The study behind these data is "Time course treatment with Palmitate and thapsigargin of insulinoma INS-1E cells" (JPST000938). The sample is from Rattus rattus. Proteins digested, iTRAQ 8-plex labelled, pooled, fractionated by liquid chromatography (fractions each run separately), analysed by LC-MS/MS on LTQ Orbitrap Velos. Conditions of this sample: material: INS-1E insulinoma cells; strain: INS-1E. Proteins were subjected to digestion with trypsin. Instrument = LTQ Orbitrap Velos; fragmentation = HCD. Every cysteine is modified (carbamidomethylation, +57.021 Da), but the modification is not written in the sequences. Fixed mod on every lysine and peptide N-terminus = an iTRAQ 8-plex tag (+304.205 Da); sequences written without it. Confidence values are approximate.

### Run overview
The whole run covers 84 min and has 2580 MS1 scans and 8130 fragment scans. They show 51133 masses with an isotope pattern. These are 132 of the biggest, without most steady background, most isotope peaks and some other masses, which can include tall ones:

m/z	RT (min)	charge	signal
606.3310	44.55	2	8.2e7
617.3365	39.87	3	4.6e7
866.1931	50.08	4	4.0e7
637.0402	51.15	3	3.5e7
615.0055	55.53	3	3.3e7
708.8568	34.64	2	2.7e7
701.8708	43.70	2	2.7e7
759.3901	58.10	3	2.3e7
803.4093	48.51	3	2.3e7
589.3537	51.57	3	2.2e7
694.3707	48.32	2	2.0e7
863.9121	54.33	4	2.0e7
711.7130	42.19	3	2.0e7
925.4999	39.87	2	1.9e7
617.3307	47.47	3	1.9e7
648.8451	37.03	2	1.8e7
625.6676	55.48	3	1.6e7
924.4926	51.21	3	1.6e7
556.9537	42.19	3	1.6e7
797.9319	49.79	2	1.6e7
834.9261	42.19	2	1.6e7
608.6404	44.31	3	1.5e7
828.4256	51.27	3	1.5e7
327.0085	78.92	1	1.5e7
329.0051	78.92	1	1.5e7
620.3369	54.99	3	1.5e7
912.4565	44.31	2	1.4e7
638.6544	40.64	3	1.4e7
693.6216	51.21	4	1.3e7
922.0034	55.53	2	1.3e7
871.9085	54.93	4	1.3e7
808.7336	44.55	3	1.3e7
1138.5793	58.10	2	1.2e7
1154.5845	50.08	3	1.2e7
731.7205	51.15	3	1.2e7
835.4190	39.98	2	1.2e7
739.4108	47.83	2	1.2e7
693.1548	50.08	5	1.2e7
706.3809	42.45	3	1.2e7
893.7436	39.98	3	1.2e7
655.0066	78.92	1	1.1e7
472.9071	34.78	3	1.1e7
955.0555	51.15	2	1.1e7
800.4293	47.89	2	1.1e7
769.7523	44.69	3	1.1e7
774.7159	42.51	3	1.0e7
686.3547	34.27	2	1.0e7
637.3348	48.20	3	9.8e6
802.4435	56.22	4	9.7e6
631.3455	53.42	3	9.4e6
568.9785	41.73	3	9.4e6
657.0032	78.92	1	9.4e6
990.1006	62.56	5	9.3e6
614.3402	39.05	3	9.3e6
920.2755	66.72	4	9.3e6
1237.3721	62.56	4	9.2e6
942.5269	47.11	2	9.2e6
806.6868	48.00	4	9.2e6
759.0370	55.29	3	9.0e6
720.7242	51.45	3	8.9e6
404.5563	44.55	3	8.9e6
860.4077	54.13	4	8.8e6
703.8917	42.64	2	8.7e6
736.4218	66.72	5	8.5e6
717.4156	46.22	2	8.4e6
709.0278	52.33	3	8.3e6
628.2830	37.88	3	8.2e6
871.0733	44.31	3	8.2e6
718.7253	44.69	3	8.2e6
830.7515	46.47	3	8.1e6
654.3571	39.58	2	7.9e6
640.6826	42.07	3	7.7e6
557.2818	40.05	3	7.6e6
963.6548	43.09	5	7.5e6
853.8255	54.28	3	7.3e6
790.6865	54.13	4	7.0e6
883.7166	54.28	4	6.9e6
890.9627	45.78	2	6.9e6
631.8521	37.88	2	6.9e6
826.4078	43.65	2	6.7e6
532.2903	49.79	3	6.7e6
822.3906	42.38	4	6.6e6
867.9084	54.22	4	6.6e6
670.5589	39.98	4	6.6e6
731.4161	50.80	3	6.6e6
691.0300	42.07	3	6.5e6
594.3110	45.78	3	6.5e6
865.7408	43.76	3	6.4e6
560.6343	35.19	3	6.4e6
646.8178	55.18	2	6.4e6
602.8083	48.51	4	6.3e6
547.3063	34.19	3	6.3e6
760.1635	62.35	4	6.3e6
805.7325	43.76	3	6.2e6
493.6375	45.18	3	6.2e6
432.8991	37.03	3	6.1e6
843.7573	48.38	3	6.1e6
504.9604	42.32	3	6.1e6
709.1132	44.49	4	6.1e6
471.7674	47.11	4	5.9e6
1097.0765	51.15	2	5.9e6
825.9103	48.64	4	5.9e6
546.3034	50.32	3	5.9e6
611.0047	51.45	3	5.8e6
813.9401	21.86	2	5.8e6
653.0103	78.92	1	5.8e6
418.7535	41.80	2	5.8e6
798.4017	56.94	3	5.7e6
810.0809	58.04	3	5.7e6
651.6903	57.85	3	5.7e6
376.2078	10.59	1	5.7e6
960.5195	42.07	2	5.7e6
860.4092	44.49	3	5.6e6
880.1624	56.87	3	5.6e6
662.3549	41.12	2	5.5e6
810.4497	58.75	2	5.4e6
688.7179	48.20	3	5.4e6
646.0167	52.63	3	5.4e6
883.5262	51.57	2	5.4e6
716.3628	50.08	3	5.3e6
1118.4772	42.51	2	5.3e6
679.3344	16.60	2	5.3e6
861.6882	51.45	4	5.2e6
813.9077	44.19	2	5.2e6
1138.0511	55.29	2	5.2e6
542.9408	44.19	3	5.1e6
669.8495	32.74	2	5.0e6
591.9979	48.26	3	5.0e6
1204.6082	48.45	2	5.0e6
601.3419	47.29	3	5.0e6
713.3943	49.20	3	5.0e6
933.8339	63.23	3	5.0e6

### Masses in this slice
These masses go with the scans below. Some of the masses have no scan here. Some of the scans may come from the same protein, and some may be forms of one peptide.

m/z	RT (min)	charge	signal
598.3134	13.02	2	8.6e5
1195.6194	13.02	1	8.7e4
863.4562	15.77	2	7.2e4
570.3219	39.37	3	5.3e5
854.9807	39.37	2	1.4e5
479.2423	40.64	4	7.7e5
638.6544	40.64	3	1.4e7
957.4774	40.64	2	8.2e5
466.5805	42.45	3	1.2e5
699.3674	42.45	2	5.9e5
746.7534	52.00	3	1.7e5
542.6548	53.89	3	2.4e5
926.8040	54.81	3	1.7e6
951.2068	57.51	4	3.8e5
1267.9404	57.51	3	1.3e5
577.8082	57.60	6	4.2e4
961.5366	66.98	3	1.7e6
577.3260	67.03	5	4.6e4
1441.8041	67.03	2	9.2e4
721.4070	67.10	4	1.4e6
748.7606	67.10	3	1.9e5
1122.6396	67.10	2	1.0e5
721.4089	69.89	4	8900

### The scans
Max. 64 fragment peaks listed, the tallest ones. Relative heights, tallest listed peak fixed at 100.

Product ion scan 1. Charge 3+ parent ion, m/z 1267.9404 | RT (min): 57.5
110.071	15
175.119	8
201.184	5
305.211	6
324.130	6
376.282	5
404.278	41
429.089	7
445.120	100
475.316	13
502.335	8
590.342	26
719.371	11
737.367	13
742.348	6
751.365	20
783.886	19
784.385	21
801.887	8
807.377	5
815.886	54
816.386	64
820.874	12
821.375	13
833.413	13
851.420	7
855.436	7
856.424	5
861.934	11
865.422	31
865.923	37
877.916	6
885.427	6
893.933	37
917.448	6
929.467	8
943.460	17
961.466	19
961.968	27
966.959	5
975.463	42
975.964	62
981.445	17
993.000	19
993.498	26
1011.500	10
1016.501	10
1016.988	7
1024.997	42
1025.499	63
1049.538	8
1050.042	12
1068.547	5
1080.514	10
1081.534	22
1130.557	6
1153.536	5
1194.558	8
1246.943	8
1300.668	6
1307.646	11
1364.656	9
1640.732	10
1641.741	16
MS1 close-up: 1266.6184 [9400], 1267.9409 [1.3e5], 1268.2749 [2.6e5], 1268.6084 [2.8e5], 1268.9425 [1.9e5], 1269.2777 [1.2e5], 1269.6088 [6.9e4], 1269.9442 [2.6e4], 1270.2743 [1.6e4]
Sequence: VADEM[Oxidation]DVNIGHEVGYVIPFENCCTTETILR
Probability correct: 0.99
Ions assigned:
imm(H)	110.071
y1	175.119
intact tag	305.211
internal-GHE	324.130
a1	376.282
b1	404.278
b2	475.316
y4	502.335
b3	590.342
b11-H2O^2	742.348
b11^2	751.365
b12-NH3^2	807.377
b12^2	815.886
b12^2 M+1	816.386
y13^2	820.874
y13^2 M+1	821.375
b13-H2O^2	856.424
b13^2	865.422
b13^2 M+1	865.923
b14-NH3^2	885.427
b14^2	893.933
b6-CH4SO	917.448
b15-NH3^2	966.959
b15^2	975.463
b15^2 M+1	975.964
b6	981.445
y8	993.498
b16-NH3^2	1016.501
b16-NH3^2 M+1	1016.988
b16^2	1024.997
b16^2 M+1	1025.499
b7	1080.514
b17^2	1081.534
b8-CH4SO	1130.557
y9	1153.536
b8	1194.558
b10-CH4SO	1300.668
b9	1307.646
b10	1364.656
y13	1640.732
b26-H2O^2	1641.741

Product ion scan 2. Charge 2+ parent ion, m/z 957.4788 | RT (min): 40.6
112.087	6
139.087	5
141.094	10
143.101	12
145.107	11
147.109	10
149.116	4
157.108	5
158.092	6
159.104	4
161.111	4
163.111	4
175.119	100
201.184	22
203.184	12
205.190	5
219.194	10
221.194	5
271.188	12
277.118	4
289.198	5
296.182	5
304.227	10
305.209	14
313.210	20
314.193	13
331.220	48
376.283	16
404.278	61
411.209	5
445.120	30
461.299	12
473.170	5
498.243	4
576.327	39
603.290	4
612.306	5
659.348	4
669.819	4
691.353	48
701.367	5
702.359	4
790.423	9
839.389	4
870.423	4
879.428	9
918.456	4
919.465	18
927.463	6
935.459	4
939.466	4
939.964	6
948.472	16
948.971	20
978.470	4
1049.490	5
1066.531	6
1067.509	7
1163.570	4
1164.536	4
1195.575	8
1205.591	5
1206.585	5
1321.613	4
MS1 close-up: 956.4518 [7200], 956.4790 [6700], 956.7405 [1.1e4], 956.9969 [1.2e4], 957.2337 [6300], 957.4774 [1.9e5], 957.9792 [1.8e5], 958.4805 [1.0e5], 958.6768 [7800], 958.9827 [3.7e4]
Sequence: VGDDVEFEVSSDRR
Probability correct: 0.99
Ions assigned:
imm(R-NH3)	112.087
y1-H2O	157.108
y1-NH3	158.092
y1	175.119
internal-EF	277.118
intact tag	305.209
y2-H2O	313.210
y2-NH3	314.193
y2	331.220
a1	376.283
b1	404.278
b2	461.299
y8^2	498.243
b3	576.327
y5-NH3	603.290
y10^2	612.306
y11^2	669.819
b4	691.353
y6-H2O	701.367
y6-NH3	702.359
b5	790.423
b13^2	870.423
b6	919.465
parent-H2O^2	948.472
parent-NH3^2	948.971
y8-NH3	978.470
b7	1066.531
b8	1195.575
y10-H2O	1205.591
y10-NH3	1206.585
y11-NH3	1321.613

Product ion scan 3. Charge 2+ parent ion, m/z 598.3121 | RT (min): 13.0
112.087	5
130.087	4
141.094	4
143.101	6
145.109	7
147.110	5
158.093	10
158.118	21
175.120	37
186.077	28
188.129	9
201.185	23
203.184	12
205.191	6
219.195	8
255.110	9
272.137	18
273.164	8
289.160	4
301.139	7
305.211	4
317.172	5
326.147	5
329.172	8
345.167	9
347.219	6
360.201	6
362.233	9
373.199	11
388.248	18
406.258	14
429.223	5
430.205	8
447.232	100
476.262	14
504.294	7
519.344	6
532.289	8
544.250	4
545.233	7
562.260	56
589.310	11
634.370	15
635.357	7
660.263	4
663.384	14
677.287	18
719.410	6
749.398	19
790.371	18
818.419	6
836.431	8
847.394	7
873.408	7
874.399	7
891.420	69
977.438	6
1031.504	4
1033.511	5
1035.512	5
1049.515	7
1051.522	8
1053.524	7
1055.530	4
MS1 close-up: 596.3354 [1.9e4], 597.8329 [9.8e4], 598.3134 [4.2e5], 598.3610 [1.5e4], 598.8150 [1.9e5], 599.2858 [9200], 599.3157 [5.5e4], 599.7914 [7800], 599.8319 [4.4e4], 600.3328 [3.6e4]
Sequence: TLDDSANR
Probability correct: 0.99
Ions assigned:
imm(R-NH3)	112.087
y1-NH3	158.093
y1	175.120
y2-NH3	272.137
y2	289.160
intact tag	305.211
y3	360.201
b1	406.258
y4-H2O	429.223
y4-NH3	430.205
y4	447.232
b2	519.344
y5-H2O	544.250
y5-NH3	545.233
y5	562.260
parent-H2O^2	589.310
b3	634.370
y6-NH3	660.263
y6	677.287
b4	749.398
y7	790.371
b5-H2O	818.419
b5	836.431

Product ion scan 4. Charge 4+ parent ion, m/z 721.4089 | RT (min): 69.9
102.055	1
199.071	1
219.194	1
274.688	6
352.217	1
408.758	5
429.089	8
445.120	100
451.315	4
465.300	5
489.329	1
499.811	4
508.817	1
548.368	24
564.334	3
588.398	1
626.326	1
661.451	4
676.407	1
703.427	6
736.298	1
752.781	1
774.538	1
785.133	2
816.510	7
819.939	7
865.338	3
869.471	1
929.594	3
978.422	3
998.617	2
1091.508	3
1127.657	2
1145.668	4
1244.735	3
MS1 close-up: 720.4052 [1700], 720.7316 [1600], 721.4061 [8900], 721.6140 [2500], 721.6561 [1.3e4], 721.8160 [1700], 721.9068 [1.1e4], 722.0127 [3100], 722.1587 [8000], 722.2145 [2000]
Sequence: ALVDILSEVPESM[Oxidation]FQEILPK
Probability correct: 0.99
Ions assigned:
imm(E)	102.055
y2^2	274.688
y1	451.315
b2	489.329
y2	548.368
b3	588.398
y3	661.451
b4	703.427
internal-PESM[Oxidation]FQ	736.298
y4	774.538
b5	816.510
y11^2	819.939
y12^2	869.471
b6	929.594
b7-H2O	998.617
b8-H2O	1127.657
b8	1145.668
b9	1244.735

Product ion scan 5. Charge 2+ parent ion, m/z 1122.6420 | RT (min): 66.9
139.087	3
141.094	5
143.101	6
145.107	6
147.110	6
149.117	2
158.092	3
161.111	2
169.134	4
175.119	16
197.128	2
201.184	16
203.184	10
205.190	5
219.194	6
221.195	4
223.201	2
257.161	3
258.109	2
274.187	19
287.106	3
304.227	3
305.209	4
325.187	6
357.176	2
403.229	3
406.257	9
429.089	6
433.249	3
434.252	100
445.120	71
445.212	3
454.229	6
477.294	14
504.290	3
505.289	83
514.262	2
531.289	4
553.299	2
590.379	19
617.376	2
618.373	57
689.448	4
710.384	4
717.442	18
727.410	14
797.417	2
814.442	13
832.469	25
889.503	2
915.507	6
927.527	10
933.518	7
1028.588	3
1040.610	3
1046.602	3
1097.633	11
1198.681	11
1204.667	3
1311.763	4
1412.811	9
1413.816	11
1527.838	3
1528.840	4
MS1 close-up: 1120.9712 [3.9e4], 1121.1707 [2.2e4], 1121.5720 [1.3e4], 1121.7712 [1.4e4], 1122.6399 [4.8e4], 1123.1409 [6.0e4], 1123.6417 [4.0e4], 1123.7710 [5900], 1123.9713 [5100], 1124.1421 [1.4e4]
Sequence: EALVDTLTGILSPVQEVR
Probability correct: 0.99
Ions assigned:
y1-NH3	158.092
internal-PV-CO	169.134
y1	175.119
internal-PV	197.128
y2-NH3	257.161
internal-QE	258.109
y2	274.187
intact tag	305.209
internal-PVQ	325.187
internal-VQE	357.176
y3	403.229
a1	406.257
b1	434.252
internal-PVQE	454.229
a2	477.294
b2	505.289
y4-NH3	514.262
y4	531.289
internal-PVQEV	553.299
a3	590.379
b3	618.373
a4	689.448
y6-NH3	710.384
b4	717.442
y6	727.410
y7-NH3	797.417
y7	814.442
b5	832.469
b6-H2O	915.507
y8	927.527
b6	933.518
b7-H2O	1028.588
y9	1040.610
b7	1046.602
y10	1097.633
y11	1198.681
b9	1204.667
y12	1311.763
y13	1412.811
y13 M+1	1413.816
y14	1527.838
y14 M+1	1528.840

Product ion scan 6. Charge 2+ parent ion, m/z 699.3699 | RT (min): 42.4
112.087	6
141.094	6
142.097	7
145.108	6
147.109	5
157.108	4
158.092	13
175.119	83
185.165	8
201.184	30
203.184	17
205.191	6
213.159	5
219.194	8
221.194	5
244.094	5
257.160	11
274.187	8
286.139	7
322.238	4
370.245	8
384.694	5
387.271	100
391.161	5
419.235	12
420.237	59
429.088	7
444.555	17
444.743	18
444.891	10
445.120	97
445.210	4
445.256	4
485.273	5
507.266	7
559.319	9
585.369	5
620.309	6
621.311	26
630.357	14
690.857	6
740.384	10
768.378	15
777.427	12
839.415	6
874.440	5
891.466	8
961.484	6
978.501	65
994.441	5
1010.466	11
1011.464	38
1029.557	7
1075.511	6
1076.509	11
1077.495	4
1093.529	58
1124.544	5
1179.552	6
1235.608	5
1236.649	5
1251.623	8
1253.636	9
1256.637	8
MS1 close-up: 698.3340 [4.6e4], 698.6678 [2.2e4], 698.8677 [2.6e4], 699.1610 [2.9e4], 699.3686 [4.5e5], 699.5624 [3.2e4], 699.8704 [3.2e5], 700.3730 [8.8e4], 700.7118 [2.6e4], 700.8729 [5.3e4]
Sequence: DSNFAGDLVR
Probability correct: 0.99
Ions assigned:
imm(R-NH3)	112.087
y1-H2O	157.108
y1-NH3	158.092
y1	175.119
internal-LV-CO	185.165
internal-LV	213.159
internal-AGD	244.094
y2-NH3	257.160
y2	274.187
internal-GDL	286.139
y3-NH3	370.245
y3	387.271
internal-FAGD	391.161
b1	420.237
y4-NH3	485.273
b2	507.266
y5	559.319
b3	621.311
y6	630.357
parent-NH3^2	690.857
a4	740.384
b4	768.378
y7	777.427
b5	839.415
y8-NH3	874.440
y8	891.466
y9-NH3	961.484
y9	978.501
b7-NH3	994.441
b7	1011.464
b8	1124.544

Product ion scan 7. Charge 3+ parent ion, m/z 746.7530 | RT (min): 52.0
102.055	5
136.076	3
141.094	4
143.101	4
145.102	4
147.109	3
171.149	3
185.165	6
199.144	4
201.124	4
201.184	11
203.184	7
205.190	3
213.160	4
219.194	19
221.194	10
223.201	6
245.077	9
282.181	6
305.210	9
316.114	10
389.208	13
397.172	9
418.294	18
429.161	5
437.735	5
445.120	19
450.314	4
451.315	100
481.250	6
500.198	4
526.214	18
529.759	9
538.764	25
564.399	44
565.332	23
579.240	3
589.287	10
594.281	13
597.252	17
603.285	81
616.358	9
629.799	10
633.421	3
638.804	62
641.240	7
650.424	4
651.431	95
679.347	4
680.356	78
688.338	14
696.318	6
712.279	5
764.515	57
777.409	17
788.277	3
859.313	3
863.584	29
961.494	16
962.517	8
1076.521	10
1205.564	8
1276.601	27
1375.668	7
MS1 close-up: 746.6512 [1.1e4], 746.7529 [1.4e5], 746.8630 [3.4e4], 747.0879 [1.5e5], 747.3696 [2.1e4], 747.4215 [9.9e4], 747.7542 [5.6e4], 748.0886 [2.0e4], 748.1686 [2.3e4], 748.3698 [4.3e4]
Sequence: LM[Oxidation]DPPSDEAVVLSIK
Probability correct: 0.99
Ions assigned:
imm(E)	102.055
internal-VV-CO	171.149
internal-VL-CO	185.165
internal-VV	199.144
internal-LS	201.124
internal-VL	213.160
internal-DE	245.077
intact tag	305.210
internal-DEA	316.114
internal-DPPS	397.172
b1	418.294
internal-PSDE	429.161
y1	451.315
internal-PSDEA	500.198
internal-PPSDE	526.214
y2	564.399
b2	565.332
internal-PPSDEA	597.252
b3-CH4SO	616.358
y3-H2O	633.421
y3	651.431
b3	680.356
y4	764.515
b4	777.409
y5	863.584
b6	961.494
b7	1076.521
b8	1205.564
b9	1276.601
b10	1375.668

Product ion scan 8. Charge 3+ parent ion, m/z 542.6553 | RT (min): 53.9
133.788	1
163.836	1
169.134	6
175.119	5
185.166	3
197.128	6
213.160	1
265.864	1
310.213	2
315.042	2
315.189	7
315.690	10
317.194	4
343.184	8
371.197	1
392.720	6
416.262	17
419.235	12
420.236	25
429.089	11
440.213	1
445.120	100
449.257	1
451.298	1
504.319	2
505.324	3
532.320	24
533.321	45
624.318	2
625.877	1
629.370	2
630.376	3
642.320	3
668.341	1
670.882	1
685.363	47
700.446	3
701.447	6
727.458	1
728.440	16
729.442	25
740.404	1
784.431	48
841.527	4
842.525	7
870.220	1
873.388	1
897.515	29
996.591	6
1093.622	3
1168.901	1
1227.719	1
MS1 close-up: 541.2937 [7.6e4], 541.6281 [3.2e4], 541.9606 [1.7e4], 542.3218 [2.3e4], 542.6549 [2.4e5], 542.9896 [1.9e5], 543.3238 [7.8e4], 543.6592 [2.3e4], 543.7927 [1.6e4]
Sequence: DIPVLVAT[Dehydrated]DVAAR
Probability correct: 0.50
Could also be: DIPVLVATD[Dehydrated]VAAR (0.35)
Positional isomers that this scan does not fully resolve.
Ions assigned (best match):
internal-PV-CO	169.134
y1	175.119
internal-VL-CO	185.166
internal-PV	197.128
internal-VL	213.160
internal-IPV	310.213
y3	317.194
y7^2	343.184
y8^2	392.720
y4	416.262
b1	420.236
y9^2	449.257
a2	505.324
b2	533.321
b3	630.376
y7-NH3	668.341
y7	685.363
a4	701.447
b4	729.442
y8	784.431
b5	842.525
y9	897.515
y10	996.591
y11	1093.622

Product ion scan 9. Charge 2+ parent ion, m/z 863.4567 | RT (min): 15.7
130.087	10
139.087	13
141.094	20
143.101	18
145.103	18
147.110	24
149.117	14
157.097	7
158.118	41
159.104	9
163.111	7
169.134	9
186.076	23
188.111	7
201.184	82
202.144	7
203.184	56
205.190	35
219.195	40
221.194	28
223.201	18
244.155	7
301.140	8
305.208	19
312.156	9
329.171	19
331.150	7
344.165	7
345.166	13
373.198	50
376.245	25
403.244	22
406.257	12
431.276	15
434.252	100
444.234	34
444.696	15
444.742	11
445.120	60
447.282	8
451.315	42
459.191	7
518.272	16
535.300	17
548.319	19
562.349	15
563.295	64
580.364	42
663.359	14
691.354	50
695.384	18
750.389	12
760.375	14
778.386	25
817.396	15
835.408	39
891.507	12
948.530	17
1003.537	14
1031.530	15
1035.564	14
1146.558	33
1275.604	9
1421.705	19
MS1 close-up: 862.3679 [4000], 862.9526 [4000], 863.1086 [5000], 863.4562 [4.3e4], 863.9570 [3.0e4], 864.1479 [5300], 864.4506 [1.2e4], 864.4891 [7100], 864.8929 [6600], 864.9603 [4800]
Sequence: EEQSGPVDEK
Probability correct: 0.99
Ions assigned:
intact tag	305.208
internal-PVD	312.156
a1	406.257
b1	434.252
y1	451.315
a2	535.300
y2-H2O	562.349
b2	563.295
y2	580.364
a3	663.359
b3	691.354
y3	695.384
a4	750.389
b4-H2O	760.375
b4	778.386
b5-H2O	817.396
b5	835.408
y5	891.507
y6	948.530
a7	1003.537
b7	1031.530
y7	1035.564
b8	1146.558
b9	1275.604

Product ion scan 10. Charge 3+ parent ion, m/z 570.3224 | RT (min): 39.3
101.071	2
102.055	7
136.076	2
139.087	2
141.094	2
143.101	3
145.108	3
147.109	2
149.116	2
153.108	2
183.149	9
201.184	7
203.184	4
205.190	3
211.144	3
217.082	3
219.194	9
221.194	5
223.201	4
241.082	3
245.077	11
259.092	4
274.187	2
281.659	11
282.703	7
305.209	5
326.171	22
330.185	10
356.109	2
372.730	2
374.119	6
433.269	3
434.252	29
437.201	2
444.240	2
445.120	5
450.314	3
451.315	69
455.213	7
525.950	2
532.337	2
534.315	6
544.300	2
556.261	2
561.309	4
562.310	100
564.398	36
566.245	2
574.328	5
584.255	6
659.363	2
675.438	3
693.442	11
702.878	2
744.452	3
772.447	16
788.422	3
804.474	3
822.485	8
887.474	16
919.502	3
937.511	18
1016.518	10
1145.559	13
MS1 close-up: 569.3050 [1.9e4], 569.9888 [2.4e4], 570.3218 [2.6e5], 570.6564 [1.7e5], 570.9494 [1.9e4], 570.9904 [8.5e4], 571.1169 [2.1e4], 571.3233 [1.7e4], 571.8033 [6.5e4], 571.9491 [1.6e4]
Sequence: EQPLDEELK
Probability correct: 0.99
Ions assigned:
imm(Q)	101.071
imm(E)	102.055
internal-PL-CO	183.149
internal-PL	211.144
internal-DE-CO	217.082
internal-EE-H2O	241.082
internal-DE	245.077
internal-EE	259.092
y2-NH3^2	274.187
y2^2	282.703
intact tag	305.209
internal-PLD	326.171
internal-DEE-H2O	356.109
internal-DEE	374.119
b1	434.252
y1	451.315
internal-PLDE	455.213
a2	534.315
b2-H2O	544.300
b2	562.310
y2	564.398
y7^2	574.328
internal-PLDEE	584.255
b3	659.363
y3-H2O	675.438
y3	693.442
a4	744.452
b4	772.447
y4-H2O	804.474
y4	822.485
b5	887.474
y5-H2O	919.502
y5	937.511
b6	1016.518
b7	1145.559

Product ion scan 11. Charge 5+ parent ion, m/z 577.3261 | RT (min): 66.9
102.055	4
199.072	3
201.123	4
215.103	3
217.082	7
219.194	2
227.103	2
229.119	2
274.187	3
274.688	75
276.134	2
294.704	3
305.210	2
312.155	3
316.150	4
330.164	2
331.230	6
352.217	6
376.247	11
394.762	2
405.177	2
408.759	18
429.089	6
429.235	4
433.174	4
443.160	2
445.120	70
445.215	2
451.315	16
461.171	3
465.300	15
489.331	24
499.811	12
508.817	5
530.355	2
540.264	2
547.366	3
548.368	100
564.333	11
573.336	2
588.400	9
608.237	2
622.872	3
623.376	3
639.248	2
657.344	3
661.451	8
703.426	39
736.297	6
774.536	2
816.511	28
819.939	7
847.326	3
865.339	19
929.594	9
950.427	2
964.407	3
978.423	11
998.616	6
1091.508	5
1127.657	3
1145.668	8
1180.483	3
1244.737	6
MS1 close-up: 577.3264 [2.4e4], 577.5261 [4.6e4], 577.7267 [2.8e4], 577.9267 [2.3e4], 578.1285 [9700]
Same neutral mass as scan 4, in a different charge state, but 3 min earlier. The peaks in common include scan 4's b8, b9, y1, y2, y2^2, y3, y4 and y11^2.
Sequence: ALVDILSEVPESM[Oxidation]FQEILPK
Probability correct: 0.99
Ions assigned:
imm(E)	102.055
internal-SE-H2O	199.072
internal-LS	201.123
internal-VD	215.103
internal-SE	217.082
internal-PE	227.103
internal-DI	229.119
y2^2	274.688
internal-FQ	276.134
intact tag	305.210
internal-LSE-H2O	312.155
internal-SEV	316.150
internal-LSE	330.164
y3^2	331.230
b1	376.247
internal-FQE	405.177
internal-DILS	429.235
y1	451.315
internal-PESM[Oxidation]	461.171
b2	489.331
y2-H2O	530.355
y2	548.368
b3	588.400
internal-PESM[Oxidation]F	608.237
y3	661.451
b4	703.426
internal-PESM[Oxidation]FQ	736.297
y4	774.536
b5	816.511
y11^2	819.939
b6	929.594
b7-H2O	998.616
b8-H2O	1127.657
b8	1145.668
b9	1244.737

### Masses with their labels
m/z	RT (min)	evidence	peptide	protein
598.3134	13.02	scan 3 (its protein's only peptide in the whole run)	TLDDSANR	Adsl (rests on one peptide)
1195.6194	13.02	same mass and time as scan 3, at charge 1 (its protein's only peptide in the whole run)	TLDDSANR	Adsl (rests on one peptide)
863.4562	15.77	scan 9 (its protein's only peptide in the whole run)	EEQSGPVDEK	Vps4b (rests on one peptide)
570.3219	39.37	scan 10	EQPLDEELK	Atp1a1
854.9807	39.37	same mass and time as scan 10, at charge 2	EQPLDEELK	Atp1a1
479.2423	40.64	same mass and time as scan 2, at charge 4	VGDDVEFEVSSDRR	Csde1
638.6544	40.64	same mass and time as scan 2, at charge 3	VGDDVEFEVSSDRR	Csde1
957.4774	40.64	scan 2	VGDDVEFEVSSDRR	Csde1
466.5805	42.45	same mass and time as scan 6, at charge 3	DSNFAGDLVR	Ddx42
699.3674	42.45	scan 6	DSNFAGDLVR	Ddx42
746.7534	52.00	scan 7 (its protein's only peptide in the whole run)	LM[Oxidation]DPPSDEAVVLSIK	Dhx36 (rests on one peptide)
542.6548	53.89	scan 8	DIPVLVAT[Dehydrated]DVAAR (site uncertain)	Ddx42
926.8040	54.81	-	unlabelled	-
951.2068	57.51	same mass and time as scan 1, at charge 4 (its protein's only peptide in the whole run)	VADEM[Oxidation]DVNIGHEVGYVIPFENCCTTETILR	Dhx32 (rests on one peptide)
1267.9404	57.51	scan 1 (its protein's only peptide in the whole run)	VADEM[Oxidation]DVNIGHEVGYVIPFENCCTTETILR	Dhx32 (rests on one peptide)
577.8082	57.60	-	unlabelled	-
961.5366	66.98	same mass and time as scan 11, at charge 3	ALVDILSEVPESM[Oxidation]FQEILPK	Mybbp1a
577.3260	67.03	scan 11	ALVDILSEVPESM[Oxidation]FQEILPK	Mybbp1a
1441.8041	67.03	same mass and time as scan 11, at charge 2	ALVDILSEVPESM[Oxidation]FQEILPK	Mybbp1a
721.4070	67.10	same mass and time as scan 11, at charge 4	ALVDILSEVPESM[Oxidation]FQEILPK	Mybbp1a
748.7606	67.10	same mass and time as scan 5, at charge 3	EALVDTLTGILSPVQEVR	Ipo9
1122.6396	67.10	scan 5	EALVDTLTGILSPVQEVR	Ipo9
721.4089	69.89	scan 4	ALVDILSEVPESM[Oxidation]FQEILPK	Mybbp1a

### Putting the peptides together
- Scans 6 and 8: 2 peptides of ATP-dependent RNA helicase DDX42 (Ddx42, A0A8I5ZLP6, Rattus norvegicus). These scans cover residues 602-614 and 660-669 of its 983 residues.